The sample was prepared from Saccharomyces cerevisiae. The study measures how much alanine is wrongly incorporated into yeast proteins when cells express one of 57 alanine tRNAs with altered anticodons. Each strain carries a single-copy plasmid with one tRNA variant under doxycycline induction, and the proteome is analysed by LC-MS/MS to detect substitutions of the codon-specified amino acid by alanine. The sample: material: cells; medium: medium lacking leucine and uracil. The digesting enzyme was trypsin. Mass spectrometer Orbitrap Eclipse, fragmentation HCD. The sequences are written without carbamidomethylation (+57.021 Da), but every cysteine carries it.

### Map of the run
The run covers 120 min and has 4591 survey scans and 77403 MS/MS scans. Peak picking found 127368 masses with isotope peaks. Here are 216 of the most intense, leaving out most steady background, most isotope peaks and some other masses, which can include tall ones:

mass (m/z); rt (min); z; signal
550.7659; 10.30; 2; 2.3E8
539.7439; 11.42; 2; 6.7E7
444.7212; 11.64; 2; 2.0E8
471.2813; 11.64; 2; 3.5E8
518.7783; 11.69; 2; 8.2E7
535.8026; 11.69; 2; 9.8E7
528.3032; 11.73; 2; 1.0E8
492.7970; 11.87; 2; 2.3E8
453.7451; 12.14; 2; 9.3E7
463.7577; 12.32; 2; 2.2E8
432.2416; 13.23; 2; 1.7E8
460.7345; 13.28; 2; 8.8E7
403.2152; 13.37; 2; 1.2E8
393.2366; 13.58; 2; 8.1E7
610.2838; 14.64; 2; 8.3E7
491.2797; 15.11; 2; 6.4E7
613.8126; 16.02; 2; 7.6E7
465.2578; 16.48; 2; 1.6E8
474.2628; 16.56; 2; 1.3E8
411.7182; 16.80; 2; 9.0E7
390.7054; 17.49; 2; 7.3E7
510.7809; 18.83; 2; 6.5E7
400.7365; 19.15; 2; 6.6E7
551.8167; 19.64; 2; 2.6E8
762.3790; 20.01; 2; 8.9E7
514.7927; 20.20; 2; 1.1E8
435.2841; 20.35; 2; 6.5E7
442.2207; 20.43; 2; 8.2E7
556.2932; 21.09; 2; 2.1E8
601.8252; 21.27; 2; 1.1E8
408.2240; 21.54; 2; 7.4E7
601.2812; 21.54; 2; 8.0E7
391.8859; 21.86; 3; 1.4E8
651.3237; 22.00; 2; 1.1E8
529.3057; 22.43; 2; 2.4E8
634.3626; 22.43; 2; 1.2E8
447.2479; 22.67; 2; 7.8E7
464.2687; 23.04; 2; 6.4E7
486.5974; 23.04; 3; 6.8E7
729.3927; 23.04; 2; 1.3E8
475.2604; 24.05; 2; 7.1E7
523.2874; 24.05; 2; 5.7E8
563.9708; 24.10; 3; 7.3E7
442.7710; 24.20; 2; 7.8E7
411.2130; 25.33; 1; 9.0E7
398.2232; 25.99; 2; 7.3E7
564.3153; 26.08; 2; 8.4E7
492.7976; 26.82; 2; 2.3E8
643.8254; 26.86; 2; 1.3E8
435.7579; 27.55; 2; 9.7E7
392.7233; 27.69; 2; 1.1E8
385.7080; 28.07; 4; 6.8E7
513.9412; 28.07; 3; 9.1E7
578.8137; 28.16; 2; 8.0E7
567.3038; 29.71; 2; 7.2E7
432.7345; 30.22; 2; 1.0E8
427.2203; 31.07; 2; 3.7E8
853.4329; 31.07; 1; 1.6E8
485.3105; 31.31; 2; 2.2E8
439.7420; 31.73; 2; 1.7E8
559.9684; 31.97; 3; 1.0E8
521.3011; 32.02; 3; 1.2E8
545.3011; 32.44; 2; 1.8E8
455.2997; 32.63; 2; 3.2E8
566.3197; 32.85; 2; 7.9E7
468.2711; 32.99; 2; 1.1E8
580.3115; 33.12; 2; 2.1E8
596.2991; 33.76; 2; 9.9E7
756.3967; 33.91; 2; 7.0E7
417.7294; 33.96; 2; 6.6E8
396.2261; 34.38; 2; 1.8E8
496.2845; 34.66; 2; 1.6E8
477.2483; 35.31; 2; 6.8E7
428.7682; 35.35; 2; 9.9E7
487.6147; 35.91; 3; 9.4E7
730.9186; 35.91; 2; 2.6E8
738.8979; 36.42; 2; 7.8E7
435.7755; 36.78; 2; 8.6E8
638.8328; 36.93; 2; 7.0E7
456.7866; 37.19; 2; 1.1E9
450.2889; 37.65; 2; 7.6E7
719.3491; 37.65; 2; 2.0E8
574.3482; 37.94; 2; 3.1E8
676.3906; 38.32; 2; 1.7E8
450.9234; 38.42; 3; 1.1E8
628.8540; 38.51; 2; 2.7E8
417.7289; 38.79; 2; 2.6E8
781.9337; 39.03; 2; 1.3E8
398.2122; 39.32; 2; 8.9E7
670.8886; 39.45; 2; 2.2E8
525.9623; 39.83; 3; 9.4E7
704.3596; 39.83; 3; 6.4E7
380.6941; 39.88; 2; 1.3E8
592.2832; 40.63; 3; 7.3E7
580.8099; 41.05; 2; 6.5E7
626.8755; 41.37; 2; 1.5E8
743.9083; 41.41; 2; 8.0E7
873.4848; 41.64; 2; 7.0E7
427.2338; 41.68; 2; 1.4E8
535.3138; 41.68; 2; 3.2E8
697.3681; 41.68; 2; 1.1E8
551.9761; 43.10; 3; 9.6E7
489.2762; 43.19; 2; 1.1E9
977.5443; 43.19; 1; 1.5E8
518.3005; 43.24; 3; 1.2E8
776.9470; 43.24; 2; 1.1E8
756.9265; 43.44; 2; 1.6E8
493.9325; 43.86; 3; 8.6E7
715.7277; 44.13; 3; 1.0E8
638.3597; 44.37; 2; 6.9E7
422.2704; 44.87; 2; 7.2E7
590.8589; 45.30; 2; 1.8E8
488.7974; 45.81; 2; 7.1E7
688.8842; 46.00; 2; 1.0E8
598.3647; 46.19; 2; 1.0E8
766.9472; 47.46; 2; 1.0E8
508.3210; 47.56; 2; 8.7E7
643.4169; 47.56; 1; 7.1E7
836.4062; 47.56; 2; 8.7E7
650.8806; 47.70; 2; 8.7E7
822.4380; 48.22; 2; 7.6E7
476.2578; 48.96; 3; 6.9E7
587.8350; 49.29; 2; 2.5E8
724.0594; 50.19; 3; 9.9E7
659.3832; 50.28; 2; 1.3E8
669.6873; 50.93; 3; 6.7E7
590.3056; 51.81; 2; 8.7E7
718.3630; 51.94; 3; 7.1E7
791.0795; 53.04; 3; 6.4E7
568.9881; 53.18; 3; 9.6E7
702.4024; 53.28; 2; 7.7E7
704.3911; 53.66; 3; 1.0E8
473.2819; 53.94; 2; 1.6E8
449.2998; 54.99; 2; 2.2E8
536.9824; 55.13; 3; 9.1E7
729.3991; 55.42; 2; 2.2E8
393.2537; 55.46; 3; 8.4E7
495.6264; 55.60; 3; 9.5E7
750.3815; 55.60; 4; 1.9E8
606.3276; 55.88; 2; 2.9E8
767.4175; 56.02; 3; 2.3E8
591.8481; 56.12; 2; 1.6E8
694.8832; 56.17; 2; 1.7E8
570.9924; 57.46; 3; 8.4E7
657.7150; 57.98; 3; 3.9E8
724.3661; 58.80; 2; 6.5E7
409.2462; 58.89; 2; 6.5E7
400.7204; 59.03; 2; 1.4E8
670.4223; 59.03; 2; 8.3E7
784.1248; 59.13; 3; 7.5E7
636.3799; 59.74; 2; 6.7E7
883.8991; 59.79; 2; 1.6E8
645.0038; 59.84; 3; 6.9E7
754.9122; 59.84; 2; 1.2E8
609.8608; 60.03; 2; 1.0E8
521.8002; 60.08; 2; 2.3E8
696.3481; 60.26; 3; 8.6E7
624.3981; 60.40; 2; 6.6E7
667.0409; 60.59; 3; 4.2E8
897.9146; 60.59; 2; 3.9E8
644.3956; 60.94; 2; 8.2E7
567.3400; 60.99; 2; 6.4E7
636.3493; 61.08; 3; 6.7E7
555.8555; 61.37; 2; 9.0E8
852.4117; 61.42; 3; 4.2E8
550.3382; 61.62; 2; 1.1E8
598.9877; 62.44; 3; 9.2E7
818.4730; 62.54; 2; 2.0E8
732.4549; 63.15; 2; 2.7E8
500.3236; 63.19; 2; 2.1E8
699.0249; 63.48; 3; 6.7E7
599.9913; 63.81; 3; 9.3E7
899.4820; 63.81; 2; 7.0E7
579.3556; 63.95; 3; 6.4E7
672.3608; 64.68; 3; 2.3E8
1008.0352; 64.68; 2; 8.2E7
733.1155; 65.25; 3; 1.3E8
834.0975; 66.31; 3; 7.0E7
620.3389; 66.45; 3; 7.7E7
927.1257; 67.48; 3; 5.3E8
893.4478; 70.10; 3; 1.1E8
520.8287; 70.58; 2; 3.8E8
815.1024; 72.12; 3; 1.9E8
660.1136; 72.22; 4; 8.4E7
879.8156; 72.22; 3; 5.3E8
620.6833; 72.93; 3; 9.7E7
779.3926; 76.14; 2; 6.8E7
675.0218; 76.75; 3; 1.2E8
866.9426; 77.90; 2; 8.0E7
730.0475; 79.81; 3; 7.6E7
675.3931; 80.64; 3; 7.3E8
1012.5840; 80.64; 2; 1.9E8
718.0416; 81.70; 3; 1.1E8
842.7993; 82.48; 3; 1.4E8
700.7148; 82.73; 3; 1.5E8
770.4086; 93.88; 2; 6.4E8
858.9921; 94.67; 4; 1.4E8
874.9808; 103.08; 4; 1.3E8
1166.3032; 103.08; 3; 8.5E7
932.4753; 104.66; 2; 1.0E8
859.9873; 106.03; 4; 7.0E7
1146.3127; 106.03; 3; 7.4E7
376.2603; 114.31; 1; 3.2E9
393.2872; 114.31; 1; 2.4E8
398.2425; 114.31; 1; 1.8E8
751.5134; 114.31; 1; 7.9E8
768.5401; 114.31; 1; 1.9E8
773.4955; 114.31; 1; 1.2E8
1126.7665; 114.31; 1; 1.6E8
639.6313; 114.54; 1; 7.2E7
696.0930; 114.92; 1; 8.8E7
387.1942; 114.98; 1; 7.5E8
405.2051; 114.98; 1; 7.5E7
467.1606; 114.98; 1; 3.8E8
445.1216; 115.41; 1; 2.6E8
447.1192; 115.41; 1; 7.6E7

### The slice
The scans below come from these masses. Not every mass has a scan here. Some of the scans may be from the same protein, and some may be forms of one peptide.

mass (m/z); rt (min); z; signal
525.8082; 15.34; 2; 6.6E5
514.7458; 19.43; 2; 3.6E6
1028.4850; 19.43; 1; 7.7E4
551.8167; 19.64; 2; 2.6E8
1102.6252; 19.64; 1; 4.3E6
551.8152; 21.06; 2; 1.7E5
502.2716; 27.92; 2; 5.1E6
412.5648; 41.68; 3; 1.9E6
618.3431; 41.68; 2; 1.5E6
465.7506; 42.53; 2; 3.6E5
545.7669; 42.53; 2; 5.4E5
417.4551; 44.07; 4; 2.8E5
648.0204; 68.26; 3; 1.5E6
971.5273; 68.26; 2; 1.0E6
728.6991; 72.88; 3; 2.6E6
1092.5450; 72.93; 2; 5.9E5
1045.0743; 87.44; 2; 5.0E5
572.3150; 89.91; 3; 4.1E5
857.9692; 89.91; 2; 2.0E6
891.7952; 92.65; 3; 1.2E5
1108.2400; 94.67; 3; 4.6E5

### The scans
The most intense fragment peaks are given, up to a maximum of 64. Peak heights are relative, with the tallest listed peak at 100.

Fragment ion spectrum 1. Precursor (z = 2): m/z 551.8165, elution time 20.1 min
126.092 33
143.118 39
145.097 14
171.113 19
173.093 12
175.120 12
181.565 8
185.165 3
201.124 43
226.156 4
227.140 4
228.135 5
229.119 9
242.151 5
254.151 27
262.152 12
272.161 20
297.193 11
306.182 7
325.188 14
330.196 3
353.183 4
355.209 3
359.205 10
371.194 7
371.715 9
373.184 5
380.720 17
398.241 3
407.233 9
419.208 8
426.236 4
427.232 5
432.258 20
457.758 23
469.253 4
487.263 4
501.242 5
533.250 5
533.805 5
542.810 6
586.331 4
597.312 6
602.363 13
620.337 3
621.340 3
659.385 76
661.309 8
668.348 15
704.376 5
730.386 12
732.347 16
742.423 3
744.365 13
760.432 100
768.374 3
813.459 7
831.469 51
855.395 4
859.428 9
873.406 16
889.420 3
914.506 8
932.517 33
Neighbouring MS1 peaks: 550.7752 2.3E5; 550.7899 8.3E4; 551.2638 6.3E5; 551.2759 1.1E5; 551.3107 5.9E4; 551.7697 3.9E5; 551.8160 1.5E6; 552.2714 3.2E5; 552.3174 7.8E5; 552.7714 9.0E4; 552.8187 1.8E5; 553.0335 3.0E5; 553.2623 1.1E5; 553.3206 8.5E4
Explained peaks: 175.120 y1; 262.152 y2; 432.258 y3; 602.363 y4; 659.385 y5; 330.196 y5++; 760.432 y6; 380.720 y6++; 831.469 y7; 932.517 y8; 171.113 b2; 272.161 b3; 742.423 y6-H2O; 371.715 y6-H2O++; 813.459 y7-H2O; 407.233 y7-H2O++; 914.506 y8-H2O; 457.758 y8-H2O++; 254.151 b3-H2O; 325.188 b4-H2O; 426.236 b5-H2O; 143.118 a2; 542.810 prec-H2O++; 145.097 int. TA-CO; 173.093 int. TA; 228.135 int. GK[Acetyl]; 398.241 int. GK[Acetyl]K[Acetyl]; 126.092 immonium K(ac)-NH3
Possible identities:
  GLTATGK[Acetyl]K[Acetyl]SR | 0.90
From: Large ribosomal subunit protein eL15A (RPL15A, P05748) (or a close relative)

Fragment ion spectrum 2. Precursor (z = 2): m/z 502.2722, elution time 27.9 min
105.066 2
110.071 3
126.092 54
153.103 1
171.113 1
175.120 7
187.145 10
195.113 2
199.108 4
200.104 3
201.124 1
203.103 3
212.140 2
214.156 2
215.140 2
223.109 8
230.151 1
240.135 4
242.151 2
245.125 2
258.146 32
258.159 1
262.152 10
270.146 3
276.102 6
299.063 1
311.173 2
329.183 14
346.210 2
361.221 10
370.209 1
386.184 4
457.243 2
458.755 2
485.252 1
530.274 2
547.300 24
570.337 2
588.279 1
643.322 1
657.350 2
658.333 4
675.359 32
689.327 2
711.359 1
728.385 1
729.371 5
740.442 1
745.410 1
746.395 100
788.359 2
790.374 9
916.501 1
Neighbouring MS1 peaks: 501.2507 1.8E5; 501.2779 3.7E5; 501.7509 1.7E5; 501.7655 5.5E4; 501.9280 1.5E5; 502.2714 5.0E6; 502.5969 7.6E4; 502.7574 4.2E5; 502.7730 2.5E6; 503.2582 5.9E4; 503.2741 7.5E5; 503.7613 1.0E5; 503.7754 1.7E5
Explained peaks: 175.120 y1; 262.152 y2; 361.221 y3; 547.300 y4; 675.359 y5; 746.395 y6; 916.501 y7; 458.755 y7++; 258.146 b2; 329.183 b3; 457.243 b4; 643.322 b5; 245.125 y2-NH3; 530.274 y4-NH3; 657.350 y5-H2O; 658.333 y5-NH3; 728.385 y6-H2O; 729.371 y6-NH3; 240.135 b2-H2O; 311.173 b3-H2O; 230.151 a2; 200.104 int. AQ; 214.156 int. K[Acetyl]A-CO; 242.151 int. K[Acetyl]A; 370.209 int. K[Acetyl]AQ; 386.184 int. AQW; 485.252 int. AQWV; 126.092 immonium K(ac)-NH3
Possible identities:
  SK[Acetyl]AQWVSR | 0.99
From: Alanine/arginine aminopeptidase (AAP1, P37898)

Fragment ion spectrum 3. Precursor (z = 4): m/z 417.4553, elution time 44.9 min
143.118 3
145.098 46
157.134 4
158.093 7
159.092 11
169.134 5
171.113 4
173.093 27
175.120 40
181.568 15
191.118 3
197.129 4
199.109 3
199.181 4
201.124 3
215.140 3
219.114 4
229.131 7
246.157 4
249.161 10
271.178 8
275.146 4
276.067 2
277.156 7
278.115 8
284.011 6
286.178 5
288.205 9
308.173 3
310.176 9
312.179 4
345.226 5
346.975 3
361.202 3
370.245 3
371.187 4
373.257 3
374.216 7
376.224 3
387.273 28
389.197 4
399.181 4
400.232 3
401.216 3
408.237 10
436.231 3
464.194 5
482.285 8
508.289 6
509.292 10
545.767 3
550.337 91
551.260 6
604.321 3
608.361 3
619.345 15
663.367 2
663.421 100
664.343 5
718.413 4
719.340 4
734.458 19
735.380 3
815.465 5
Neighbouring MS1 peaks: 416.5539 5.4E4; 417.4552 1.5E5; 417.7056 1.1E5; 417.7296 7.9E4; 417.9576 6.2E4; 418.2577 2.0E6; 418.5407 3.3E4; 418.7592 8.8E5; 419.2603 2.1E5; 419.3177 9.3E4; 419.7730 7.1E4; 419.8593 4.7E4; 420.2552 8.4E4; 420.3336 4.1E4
Explained peaks: 175.120 y1; 312.179 y2; 482.285 y3; 619.345 y4; 310.176 y4++; 718.413 y5; 815.465 y6; 408.237 y6++; 545.767 y8++; 278.115 b2; 464.194 b3; 158.093 y1-NH3; 143.118 immonium K(ac); 159.092 immonium W
Possible identities:
  YNWICDPVHK[Acetyl]HR | 0.99
From: Large ribosomal subunit protein eL15A (RPL15A, P05748)

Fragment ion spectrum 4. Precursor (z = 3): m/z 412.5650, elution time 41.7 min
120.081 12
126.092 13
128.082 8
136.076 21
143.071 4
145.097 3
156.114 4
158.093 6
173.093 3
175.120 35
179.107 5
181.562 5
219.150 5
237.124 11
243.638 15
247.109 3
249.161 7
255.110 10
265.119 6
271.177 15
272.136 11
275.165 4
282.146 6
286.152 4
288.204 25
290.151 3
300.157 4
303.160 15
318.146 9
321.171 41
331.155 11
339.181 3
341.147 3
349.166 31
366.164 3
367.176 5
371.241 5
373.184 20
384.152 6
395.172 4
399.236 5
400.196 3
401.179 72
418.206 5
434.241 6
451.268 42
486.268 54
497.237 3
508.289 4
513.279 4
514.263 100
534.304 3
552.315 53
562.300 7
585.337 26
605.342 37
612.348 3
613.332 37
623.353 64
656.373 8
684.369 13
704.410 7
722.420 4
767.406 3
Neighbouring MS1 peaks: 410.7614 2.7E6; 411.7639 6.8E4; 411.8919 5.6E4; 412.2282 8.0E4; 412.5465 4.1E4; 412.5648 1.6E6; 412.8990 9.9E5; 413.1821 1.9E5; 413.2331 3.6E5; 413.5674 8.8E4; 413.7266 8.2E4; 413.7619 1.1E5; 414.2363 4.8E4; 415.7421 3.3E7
Explained peaks: 175.120 y1; 288.204 y2; 451.268 y3; 552.315 y4; 623.353 y5; 722.420 y6; 272.136 b2; 401.179 b3; 514.263 b4; 613.332 b5; 684.369 b6; 158.093 y1-NH3; 271.177 y2-NH3; 434.241 y3-NH3; 534.304 y4-H2O; 605.342 y5-H2O; 704.410 y6-H2O; 255.110 b2-NH3; 384.152 b3-NH3; 497.237 b4-NH3; 767.406 b7-H2O; 373.184 a3; 486.268 a4; 585.337 a5; 656.373 a6; 145.097 int. AT-CO; 173.093 int. AT; 237.124 int. TY-CO; 247.109 int. TY-H2O; 265.119 int. TY; 286.152 int. RE; 399.236 int. REI; 136.076 immonium Y
Possible identities:
  DREIVATYLR | 0.99
From: Alanine/arginine aminopeptidase (AAP1, P37898)

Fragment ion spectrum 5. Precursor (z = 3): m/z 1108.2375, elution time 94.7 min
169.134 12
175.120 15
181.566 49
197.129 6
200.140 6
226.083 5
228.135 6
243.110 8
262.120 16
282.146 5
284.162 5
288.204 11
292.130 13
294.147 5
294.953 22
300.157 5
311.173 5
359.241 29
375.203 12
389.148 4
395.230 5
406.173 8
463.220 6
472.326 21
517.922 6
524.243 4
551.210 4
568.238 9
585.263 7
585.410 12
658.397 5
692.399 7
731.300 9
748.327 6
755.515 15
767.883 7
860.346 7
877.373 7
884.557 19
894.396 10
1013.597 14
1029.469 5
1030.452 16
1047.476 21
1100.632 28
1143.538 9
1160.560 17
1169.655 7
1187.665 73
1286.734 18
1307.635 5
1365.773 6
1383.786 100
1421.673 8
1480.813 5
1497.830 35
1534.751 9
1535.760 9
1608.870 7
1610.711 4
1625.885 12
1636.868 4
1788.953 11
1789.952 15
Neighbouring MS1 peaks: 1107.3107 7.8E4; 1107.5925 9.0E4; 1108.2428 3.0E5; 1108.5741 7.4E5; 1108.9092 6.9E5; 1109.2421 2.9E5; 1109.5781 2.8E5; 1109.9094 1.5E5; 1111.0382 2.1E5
Explained peaks: 175.120 y1; 288.204 y2; 359.241 y3; 472.326 y4; 585.410 y5; 755.515 y6; 884.557 y7; 1013.597 y8; 1100.632 y9; 1187.665 y10; 1286.734 y11; 1383.786 y12; 692.399 y12++; 1497.830 y13; 1625.885 y14; 1788.953 y15; 228.135 b3; 585.263 b6; 748.327 b7; 877.373 b8; 1047.476 b9; 524.243 b9++; 1160.560 b10; 1307.635 b11; 1421.673 b12; 1534.751 b13; 767.883 b13++; 1169.655 y10-H2O; 1365.773 y12-H2O; 1480.813 y13-NH3; 1608.870 y14-NH3; 568.238 b6-NH3; 731.300 b7-NH3; 860.346 b8-NH3; 1029.469 b9-H2O; 1030.452 b9-NH3; 1143.538 b10-NH3; 200.140 a3; 169.134 int. PV-CO; 197.129 int. PV; 243.110 int. QN; 262.120 int. FN; 282.146 int. EK[Acetyl]-H2O; 284.162 int. PVS; 292.130 int. YQ; 300.157 int. EK[Acetyl]; 311.173 int. NPV; 375.203 int. IFN; 406.173 int. YQN; 463.220 int. YEK[Acetyl]; 1535.760 b13 iso1; 1789.952 y15 iso1
Possible identities:
  LGGENNYEK[Acetyl]IFNIYQNPVSSEEK[Acetyl]IIALR | 0.90
From: Alanine/arginine aminopeptidase (AAP1, P37898)

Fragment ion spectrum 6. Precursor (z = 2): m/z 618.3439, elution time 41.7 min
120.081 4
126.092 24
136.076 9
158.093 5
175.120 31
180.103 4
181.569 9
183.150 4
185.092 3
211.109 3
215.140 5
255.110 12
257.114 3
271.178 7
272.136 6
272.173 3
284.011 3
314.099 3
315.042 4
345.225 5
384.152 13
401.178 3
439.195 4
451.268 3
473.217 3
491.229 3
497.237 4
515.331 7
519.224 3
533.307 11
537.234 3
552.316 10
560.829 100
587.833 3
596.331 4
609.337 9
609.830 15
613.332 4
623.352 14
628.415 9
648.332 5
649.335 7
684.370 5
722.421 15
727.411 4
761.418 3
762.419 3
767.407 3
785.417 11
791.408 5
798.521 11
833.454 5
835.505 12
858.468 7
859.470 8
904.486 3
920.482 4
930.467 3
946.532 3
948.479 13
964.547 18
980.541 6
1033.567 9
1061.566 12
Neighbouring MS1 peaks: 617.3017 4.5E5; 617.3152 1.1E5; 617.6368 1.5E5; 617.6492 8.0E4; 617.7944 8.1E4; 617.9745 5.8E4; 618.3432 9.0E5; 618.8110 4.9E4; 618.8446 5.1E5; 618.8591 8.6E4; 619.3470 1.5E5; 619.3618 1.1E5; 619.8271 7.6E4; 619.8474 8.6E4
Same neutral mass as scan 4, in a different charge state and at about the same time. The peaks in common include scan 4's b3, b5, b6, y1, y3, y4, y5 and y6.
Explained peaks: 175.120 y1; 451.268 y3; 552.316 y4; 623.352 y5; 722.421 y6; 835.505 y7; 964.547 y8; 560.829 y9++; 272.136 b2; 401.178 b3; 613.332 b5; 684.370 b6; 785.417 b7; 948.479 b8; 1061.566 b9; 158.093 y1-NH3; 271.178 y2-NH3; 946.532 y8-H2O; 255.110 b2-NH3; 384.152 b3-NH3; 497.237 b4-NH3; 767.407 b7-H2O; 930.467 b8-H2O; 920.482 a8; 1033.567 a9; 609.337 prec-H2O++; 609.830 prec-NH3++; 136.076 immonium Y
Possible identities:
  DREIVATYLR | 0.99
From: Alanine/arginine aminopeptidase (AAP1, P37898)

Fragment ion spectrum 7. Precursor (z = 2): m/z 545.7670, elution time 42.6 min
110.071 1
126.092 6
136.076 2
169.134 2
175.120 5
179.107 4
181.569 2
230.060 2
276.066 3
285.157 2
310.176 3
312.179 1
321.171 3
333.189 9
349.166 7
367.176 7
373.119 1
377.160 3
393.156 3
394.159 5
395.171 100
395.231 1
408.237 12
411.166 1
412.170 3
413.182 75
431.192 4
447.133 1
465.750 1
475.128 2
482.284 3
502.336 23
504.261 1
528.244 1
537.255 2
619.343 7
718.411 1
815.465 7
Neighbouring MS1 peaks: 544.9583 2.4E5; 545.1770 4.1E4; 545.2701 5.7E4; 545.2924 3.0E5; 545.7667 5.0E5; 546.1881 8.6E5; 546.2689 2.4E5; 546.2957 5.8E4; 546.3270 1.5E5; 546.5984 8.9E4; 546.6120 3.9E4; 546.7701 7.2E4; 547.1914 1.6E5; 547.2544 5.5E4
Relative to scan 3, the neutral mass is about 576.27 Da lighter. The peaks in common include that scan's y1, y2, y3, y4, y4++, y5, y6 and y6++.
Explained peaks: 175.120 y1; 312.179 y2; 482.284 y3; 619.343 y4; 310.176 y4++; 718.411 y5; 815.465 y6; 408.237 y6++; 465.750 y7++; 276.066 b2; 373.119 b3; 537.255 prec-NH3++; 110.071 immonium H; 126.092 immonium K(ac)-NH3
Possible identities:
  CDPVHK[Acetyl]HR | 0.90
From: Large ribosomal subunit protein eL15A (RPL15A, P05748)

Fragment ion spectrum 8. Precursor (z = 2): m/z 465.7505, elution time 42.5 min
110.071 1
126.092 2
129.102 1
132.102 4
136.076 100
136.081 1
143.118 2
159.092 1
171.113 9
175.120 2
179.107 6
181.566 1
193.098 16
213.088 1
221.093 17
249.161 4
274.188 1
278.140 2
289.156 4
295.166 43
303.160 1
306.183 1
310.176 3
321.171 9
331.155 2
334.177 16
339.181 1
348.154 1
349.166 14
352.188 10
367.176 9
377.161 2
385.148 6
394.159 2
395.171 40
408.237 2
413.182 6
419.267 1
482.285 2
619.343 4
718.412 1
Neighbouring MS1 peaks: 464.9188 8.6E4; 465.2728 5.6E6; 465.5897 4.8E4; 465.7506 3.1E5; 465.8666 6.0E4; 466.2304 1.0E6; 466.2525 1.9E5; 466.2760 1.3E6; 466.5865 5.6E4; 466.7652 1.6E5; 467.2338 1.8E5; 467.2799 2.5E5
Compared with scan 7, the neutral mass is about 160.03 Da lighter. The two peak together, so the shorter may have broken off the longer in the ion source. The peaks in common include that scan's y1, y3, y4, y4++, y5 and y6++. Shifted by that mass: that scan's b3 to 213.088 (b2 here).
Explained peaks: 175.120 y1; 482.285 y3; 619.343 y4; 310.176 y4++; 718.412 y5; 408.237 y6++; 213.088 b2; 110.071 immonium H; 126.092 immonium K(ac)-NH3; 143.118 immonium K(ac)
Possible identities:
  DPVHK[Acetyl]HR | 0.85
From: Large ribosomal subunit protein eL15A (RPL15A, P05748)

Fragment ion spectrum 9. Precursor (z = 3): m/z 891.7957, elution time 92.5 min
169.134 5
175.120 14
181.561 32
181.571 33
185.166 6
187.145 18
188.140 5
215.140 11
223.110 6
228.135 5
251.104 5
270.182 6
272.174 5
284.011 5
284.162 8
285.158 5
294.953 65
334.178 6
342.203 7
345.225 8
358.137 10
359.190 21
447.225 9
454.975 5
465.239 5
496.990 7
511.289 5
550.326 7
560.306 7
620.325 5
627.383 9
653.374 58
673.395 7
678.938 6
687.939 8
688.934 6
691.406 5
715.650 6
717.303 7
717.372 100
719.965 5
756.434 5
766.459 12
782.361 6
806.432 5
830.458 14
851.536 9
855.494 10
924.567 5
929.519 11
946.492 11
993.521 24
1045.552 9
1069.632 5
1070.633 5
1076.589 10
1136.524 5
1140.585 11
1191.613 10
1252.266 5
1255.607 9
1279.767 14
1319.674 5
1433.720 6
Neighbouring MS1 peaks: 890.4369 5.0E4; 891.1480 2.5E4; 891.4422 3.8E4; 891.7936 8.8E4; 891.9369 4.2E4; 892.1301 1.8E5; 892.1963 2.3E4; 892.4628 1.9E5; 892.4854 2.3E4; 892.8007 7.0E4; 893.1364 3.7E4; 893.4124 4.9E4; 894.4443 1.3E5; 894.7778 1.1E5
Explained peaks: 175.120 y1; 345.225 y3; 620.325 y5; 717.372 y6; 359.190 y6++; 830.458 y7; 993.521 y8; 1140.585 y9; 1255.607 y10; 215.140 b2; 465.239 b4; 691.406 b6; 806.432 b7; 653.374 y6-CH4SO; 766.459 y7-CH4SO; 929.519 y8-CH4SO; 1076.589 y9-CH4SO; 1191.613 y10-CH4SO; 1319.674 y11-CH4SO; 1433.720 y12-CH4SO; 284.162 b3-H2O; 447.225 b4-H2O; 560.306 b5-H2O; 673.395 b6-H2O; 946.492 b9-H2O; 1045.552 b10-H2O; 187.145 a2; 342.203 int. LLD; 358.137 int. NQD
Possible identities:
  TLSYLLDGTVLNQDFYIPM[Oxidation]QGIR | 0.99
From: Alanine/arginine aminopeptidase (AAP1, P37898)

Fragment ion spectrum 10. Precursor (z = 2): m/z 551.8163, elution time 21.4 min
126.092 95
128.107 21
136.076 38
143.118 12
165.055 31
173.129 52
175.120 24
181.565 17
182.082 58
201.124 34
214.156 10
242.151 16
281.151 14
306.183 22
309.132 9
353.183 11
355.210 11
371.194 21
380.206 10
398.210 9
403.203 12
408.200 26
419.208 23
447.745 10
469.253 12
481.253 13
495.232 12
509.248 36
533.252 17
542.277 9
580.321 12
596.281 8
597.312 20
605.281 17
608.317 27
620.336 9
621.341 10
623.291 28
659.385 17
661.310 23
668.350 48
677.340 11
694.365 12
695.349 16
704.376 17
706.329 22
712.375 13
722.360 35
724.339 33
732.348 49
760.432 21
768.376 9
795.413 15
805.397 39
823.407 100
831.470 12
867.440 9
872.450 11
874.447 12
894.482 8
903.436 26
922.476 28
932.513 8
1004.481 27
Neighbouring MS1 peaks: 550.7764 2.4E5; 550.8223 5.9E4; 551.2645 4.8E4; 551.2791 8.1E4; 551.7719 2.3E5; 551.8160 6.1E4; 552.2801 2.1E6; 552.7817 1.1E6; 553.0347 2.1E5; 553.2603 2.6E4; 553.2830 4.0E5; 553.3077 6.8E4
Explained peaks: 175.120 y1; 659.385 y5; 760.432 y6; 831.470 y7; 932.513 y8; 143.118 a2; 126.092 immonium K(ac)-NH3
Possible identities:
  GLTATGK[Acetyl]K[Acetyl]SR | 0.40
From: Large ribosomal subunit protein eL15A (RPL15A, P05748) (or a close relative), if the peptide is right

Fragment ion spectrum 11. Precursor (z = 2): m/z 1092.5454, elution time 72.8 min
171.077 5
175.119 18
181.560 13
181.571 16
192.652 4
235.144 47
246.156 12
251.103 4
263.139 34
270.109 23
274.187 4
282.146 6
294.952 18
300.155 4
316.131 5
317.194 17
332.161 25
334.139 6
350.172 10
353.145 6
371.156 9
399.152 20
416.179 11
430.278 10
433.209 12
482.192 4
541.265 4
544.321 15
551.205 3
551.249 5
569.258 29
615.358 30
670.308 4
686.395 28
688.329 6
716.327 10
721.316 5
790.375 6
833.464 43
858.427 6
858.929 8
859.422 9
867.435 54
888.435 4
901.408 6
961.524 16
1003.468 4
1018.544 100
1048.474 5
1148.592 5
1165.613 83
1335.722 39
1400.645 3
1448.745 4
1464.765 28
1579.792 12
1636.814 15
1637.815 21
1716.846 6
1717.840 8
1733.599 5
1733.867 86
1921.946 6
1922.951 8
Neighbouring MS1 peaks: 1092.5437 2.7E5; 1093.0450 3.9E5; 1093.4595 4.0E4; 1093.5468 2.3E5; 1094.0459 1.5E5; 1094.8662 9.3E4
Explained peaks: 175.119 y1; 246.156 y2; 317.194 y3; 430.278 y4; 544.321 y5; 615.358 y6; 686.395 y7; 833.464 y8; 961.524 y9; 1018.544 y10; 1165.613 y11; 1335.722 y12; 1464.765 y13; 1579.792 y14; 1636.814 y15; 1733.867 y16; 867.435 y16++; 1921.946 y18; 263.139 b2; 350.172 b3; 1148.592 y11-NH3; 1716.846 y16-NH3; 858.427 y16-H2O++; 858.929 y16-NH3++; 332.161 b3-H2O; 433.209 b4-H2O; 235.144 a2; 251.103 int. YS; 270.109 int. PGD; 282.146 int. EK[Acetyl]-H2O; 300.155 int. EK[Acetyl]; 371.156 int. TPGD; 399.152 int. PGDE; 569.258 int. PGDEK[Acetyl]; 716.327 int. PGDEK[Acetyl]F; 1637.815 y15 iso1; 1717.840 y16-NH3 iso1; 1922.951 y18 iso1
Possible identities:
  VYSTPGDEK[Acetyl]FGQFAANLAAR | 0.99
From: Alanine/arginine aminopeptidase (AAP1, P37898)

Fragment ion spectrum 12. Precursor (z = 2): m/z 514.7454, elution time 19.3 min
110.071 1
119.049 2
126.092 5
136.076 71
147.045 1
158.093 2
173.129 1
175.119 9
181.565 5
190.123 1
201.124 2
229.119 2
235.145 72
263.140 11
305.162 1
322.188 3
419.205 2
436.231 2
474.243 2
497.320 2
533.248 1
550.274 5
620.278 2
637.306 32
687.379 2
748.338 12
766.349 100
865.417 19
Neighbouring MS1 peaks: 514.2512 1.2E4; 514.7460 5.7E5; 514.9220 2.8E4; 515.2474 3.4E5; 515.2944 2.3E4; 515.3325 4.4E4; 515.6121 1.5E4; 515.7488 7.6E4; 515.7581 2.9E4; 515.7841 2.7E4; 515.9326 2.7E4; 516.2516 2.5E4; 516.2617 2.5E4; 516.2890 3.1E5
Explained peaks: 175.119 y1; 322.188 y2; 436.231 y3; 550.274 y4; 637.306 y5; 766.349 y6; 865.417 y7; 263.140 b2; 158.093 y1-NH3; 305.162 y2-NH3; 419.205 y3-NH3; 533.248 y4-NH3; 620.278 y5-NH3; 748.338 y6-H2O; 235.145 a2; 201.124 int. VE-CO; 229.119 int. VE; 136.076 immonium Y
Possible identities:
  YVESNNFR | 0.99
From: Alanine/arginine aminopeptidase (AAP1, P37898)

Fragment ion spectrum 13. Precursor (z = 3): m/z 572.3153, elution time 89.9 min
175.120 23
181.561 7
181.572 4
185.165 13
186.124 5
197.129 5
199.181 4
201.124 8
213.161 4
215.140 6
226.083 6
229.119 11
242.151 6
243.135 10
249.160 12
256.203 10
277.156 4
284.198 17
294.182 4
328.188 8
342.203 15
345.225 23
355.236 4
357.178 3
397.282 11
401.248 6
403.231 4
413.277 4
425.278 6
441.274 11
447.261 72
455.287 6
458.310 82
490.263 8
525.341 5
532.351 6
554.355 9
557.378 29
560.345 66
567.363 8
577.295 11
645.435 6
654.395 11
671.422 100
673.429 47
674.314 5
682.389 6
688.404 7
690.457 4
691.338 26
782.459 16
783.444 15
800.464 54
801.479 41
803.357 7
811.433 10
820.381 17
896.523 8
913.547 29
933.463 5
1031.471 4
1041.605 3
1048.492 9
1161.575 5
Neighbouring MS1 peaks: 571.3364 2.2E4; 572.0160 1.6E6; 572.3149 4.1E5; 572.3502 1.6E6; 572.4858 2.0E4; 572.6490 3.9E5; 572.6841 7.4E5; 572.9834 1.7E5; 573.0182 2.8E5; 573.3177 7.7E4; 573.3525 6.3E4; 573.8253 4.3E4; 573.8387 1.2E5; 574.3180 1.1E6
Explained peaks: 175.120 y1; 403.231 y3; 490.263 y4; 577.295 y5; 691.338 y6; 820.381 y7; 933.463 y8; 1048.492 y9; 1161.575 y10; 213.161 b2; 328.188 b3; 441.274 b4; 554.355 b5; 674.314 y6-NH3; 803.357 y7-NH3; 1031.471 y9-NH3; 185.165 a2; 413.277 a4
Possible identities:
  VIDLLLDIENSSLDR | 0.99
From: Alanine/arginine aminopeptidase (AAP1, P37898)

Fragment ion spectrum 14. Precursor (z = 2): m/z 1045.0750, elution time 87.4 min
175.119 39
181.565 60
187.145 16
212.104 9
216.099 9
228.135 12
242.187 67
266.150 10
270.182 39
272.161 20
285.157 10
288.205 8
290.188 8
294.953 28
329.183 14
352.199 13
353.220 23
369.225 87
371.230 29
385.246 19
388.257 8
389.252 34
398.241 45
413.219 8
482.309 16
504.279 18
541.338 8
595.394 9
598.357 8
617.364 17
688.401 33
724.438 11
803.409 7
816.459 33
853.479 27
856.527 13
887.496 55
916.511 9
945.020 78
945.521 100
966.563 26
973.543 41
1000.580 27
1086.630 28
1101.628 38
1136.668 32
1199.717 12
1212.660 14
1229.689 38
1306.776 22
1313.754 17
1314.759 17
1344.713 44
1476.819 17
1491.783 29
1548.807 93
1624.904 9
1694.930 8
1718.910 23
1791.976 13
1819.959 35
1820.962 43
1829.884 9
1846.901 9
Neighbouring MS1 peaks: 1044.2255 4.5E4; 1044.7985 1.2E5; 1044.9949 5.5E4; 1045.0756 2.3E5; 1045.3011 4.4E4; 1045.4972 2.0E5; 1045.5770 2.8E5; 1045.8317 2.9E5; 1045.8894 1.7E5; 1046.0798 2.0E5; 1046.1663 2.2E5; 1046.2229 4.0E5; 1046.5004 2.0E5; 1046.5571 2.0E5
Explained peaks: 175.119 y1; 288.205 y2; 389.252 y3; 504.279 y4; 617.364 y5; 688.401 y6; 816.459 y7; 887.496 y8; 1000.580 y9; 1101.628 y10; 1229.689 y11; 1344.713 y12; 1491.783 y13; 1548.807 y14; 1718.910 y15; 1819.959 y16; 270.182 b2; 371.230 b3; 541.338 b4; 598.357 b5; 1212.660 y11-NH3; 353.220 b3-H2O; 242.187 a2; 228.135 int. K[Acetyl]G; 272.161 int. TK[Acetyl]; 329.183 int. TK[Acetyl]G; 1820.962 y16 iso1
Possible identities:
  K[Acetyl]VTK[Acetyl]GFDQTLAQALDTIR | 0.90
From: Alanine/arginine aminopeptidase (AAP1, P37898)

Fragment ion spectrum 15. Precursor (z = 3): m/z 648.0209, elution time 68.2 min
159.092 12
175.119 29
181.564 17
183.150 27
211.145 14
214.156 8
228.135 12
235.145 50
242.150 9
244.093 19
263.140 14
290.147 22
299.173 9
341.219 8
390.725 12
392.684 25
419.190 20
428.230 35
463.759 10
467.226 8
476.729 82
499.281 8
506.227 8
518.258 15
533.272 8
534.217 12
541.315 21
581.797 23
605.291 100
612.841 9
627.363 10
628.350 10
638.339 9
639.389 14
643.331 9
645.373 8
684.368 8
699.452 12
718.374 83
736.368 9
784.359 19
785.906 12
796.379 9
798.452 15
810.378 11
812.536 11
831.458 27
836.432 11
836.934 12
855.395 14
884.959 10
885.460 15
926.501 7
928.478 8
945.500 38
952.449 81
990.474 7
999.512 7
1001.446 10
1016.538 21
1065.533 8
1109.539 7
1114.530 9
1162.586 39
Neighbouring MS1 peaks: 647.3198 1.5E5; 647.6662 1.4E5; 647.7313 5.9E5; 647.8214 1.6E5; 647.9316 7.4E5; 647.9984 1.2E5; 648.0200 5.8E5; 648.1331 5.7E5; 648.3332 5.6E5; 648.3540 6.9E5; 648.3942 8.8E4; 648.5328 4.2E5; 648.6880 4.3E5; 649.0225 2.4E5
Explained peaks: 175.119 y1; 290.147 y2; 419.190 y3; 518.258 y4; 605.291 y5; 718.374 y6; 831.458 y7; 945.500 y8; 1016.538 y9; 428.230 b3; 541.315 b4; 628.350 b5; 798.452 b6; 463.759 b7++; 499.281 b8++; 612.841 b10++; 928.478 y8-NH3; 999.512 y9-NH3; 390.725 b6-H2O++; 214.156 int. AK[Acetyl]-CO; 228.135 int. NL; 242.150 int. AK[Acetyl]; 299.173 int. K[Acetyl]Q; 341.219 int. NLL; 159.092 immonium W
Possible identities:
  WAK[Acetyl]LSK[Acetyl]QANLLSVEDR | 0.80
From: Alanine/arginine aminopeptidase (AAP1, P37898), if the peptide is right

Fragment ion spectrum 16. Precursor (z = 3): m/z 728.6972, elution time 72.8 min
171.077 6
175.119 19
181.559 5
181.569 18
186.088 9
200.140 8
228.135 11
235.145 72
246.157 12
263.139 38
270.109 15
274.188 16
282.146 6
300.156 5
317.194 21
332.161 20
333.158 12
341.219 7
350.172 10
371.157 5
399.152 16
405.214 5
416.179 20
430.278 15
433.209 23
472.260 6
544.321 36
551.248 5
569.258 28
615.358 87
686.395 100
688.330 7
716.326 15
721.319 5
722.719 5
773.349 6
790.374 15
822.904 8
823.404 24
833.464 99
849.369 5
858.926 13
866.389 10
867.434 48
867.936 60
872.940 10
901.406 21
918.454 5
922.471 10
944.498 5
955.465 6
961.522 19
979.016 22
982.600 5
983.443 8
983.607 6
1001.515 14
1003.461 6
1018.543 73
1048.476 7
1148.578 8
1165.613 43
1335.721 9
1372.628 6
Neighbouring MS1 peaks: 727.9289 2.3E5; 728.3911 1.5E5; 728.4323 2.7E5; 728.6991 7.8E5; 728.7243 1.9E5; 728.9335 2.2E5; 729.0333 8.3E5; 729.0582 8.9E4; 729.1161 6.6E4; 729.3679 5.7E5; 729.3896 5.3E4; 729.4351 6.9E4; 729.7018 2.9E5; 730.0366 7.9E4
Same neutral mass as scan 11, in a different charge state and at about the same time. Recurring here: that scan's y6, y7, y8, y9, y10, y11, y12 and y16++.
Explained peaks: 175.119 y1; 246.157 y2; 317.194 y3; 430.278 y4; 544.321 y5; 615.358 y6; 686.395 y7; 833.464 y8; 961.522 y9; 1018.543 y10; 1165.613 y11; 1335.721 y12; 867.434 y16++; 263.139 b2; 350.172 b3; 849.369 b8; 944.498 y9-NH3; 1001.515 y10-NH3; 1148.578 y11-NH3; 858.926 y16-NH3++; 332.161 b3-H2O; 433.209 b4-H2O; 235.145 a2; 186.088 int. GQ; 200.140 int. NL-CO; 228.135 int. NL; 270.109 int. PGD; 282.146 int. EK[Acetyl]-H2O; 300.156 int. EK[Acetyl]; 333.158 int. FGQ; 371.157 int. TPGD; 399.152 int. PGDE; 569.258 int. PGDEK[Acetyl]; 716.326 int. PGDEK[Acetyl]F; 867.936 y16++ iso1
Possible identities:
  VYSTPGDEK[Acetyl]FGQFAANLAAR | 0.99
From: Alanine/arginine aminopeptidase (AAP1, P37898)

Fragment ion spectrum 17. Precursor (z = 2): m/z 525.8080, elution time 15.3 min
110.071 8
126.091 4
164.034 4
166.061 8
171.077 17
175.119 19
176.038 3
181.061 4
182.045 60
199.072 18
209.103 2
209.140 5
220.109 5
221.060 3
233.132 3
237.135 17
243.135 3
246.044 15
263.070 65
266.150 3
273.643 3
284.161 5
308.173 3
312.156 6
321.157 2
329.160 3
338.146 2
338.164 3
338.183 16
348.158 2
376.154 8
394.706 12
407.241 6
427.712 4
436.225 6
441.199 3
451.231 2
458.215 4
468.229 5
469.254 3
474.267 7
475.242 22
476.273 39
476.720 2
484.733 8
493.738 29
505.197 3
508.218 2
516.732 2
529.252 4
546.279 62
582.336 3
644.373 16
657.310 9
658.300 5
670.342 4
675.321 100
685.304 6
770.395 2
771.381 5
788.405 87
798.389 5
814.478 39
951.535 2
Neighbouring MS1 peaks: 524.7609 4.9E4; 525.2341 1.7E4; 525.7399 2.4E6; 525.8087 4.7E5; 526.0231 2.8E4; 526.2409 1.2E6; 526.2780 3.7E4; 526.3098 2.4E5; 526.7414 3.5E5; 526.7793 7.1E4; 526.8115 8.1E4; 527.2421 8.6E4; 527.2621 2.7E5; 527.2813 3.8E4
Explained peaks: 175.119 y1; 474.267 y4; 644.373 y5; 814.478 y6; 951.535 y7; 476.273 y7++; 237.135 b2; 407.241 b3; 209.140 a2; 110.071 immonium H; 126.091 immonium K(ac)-NH3
Possible identities:
  VHK[Acetyl]K[Acetyl]GIER | 0.90
From: Alanine/arginine aminopeptidase (AAP1, P37898)

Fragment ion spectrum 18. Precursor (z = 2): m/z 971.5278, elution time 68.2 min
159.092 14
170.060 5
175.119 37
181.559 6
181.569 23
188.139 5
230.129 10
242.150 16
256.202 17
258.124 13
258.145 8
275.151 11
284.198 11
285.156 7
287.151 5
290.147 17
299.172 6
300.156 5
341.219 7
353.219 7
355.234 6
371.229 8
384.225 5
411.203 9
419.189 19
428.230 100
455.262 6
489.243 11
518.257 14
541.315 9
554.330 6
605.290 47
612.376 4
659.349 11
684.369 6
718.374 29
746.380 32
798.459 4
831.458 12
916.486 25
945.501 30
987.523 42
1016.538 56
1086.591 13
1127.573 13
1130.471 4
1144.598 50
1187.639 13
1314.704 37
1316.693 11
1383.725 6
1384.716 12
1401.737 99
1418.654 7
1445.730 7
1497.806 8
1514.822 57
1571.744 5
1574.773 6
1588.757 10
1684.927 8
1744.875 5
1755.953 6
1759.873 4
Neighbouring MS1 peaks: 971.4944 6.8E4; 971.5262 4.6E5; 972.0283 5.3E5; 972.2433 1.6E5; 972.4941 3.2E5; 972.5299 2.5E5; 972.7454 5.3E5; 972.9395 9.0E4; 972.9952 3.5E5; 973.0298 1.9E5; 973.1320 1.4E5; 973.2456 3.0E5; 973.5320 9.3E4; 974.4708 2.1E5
Explained peaks: 175.119 y1; 290.147 y2; 419.189 y3; 518.257 y4; 605.290 y5; 718.374 y6; 831.458 y7; 945.501 y8; 1016.538 y9; 1144.598 y10; 1314.704 y11; 1401.737 y12; 1514.822 y13; 1684.927 y14; 1755.953 y15; 258.124 b2; 428.230 b3; 541.315 b4; 798.459 b6; 1127.573 y10-NH3; 1383.725 y12-H2O; 1384.716 y12-NH3; 411.203 b3-NH3; 230.129 a2; 242.150 int. AK[Acetyl]; 256.202 int. K[Acetyl]L-CO; 258.145 int. SK[Acetyl]; 284.198 int. K[Acetyl]L; 299.172 int. K[Acetyl]Q; 341.219 int. NLL; 353.219 int. K[Acetyl]LS-H2O; 355.234 int. AK[Acetyl]L; 371.229 int. K[Acetyl]LS; 159.092 immonium W
Possible identities:
  WAK[Acetyl]LSK[Acetyl]QANLLSVEDR | 0.90
From: Alanine/arginine aminopeptidase (AAP1, P37898)

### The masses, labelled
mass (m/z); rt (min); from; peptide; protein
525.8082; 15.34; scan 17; VHK[Acetyl]K[Acetyl]GIER; AAP1
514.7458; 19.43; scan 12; YVESNNFR; AAP1
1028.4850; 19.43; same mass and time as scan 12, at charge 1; YVESNNFR; AAP1
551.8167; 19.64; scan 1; GLTATGK[Acetyl]K[Acetyl]SR; RPL15A (or a close relative)
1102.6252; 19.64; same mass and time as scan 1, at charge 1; GLTATGK[Acetyl]K[Acetyl]SR; RPL15A (or a close relative)
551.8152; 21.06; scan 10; GLTATGK[Acetyl]K[Acetyl]SR (only a guess); RPL15A (or a close relative), if the peptide is right
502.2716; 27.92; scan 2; SK[Acetyl]AQWVSR; AAP1
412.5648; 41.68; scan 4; DREIVATYLR; AAP1
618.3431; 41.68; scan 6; DREIVATYLR; AAP1
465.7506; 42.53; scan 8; DPVHK[Acetyl]HR; RPL15A
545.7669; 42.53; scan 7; CDPVHK[Acetyl]HR; RPL15A
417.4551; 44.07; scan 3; YNWICDPVHK[Acetyl]HR; RPL15A
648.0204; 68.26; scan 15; WAK[Acetyl]LSK[Acetyl]QANLLSVEDR (uncertain); AAP1, if the peptide is right
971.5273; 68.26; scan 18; WAK[Acetyl]LSK[Acetyl]QANLLSVEDR; AAP1
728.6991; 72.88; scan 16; VYSTPGDEK[Acetyl]FGQFAANLAAR; AAP1
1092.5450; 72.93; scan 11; VYSTPGDEK[Acetyl]FGQFAANLAAR; AAP1
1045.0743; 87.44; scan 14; K[Acetyl]VTK[Acetyl]GFDQTLAQALDTIR; AAP1
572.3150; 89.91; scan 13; VIDLLLDIENSSLDR; AAP1
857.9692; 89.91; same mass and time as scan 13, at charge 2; VIDLLLDIENSSLDR; AAP1
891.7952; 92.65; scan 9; TLSYLLDGTVLNQDFYIPM[Oxidation]QGIR; AAP1
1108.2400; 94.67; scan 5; LGGENNYEK[Acetyl]IFNIYQNPVSSEEK[Acetyl]IIALR; AAP1

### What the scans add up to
- Scans 1, 3, 7 and 8: 4 peptides of Large ribosomal subunit protein eL15A (RPL15A, P05748). These scans cover residues 148-159 and 163-172 of its 204 residues. 1 of the peptides could also come from a close relative. Scan 10 may belong here too.
- Scans 2, 4, 5, 6, 9, 11, 12, 13, 14, 16, 17 and 18: 10 peptides of Alanine/arginine aminopeptidase (AAP1, P37898). These scans cover residues 204-211, 216-235, 276-290, 537-552, 694-721, 735-765 and 815-850 of its 856 residues. Scan 15 may belong here too.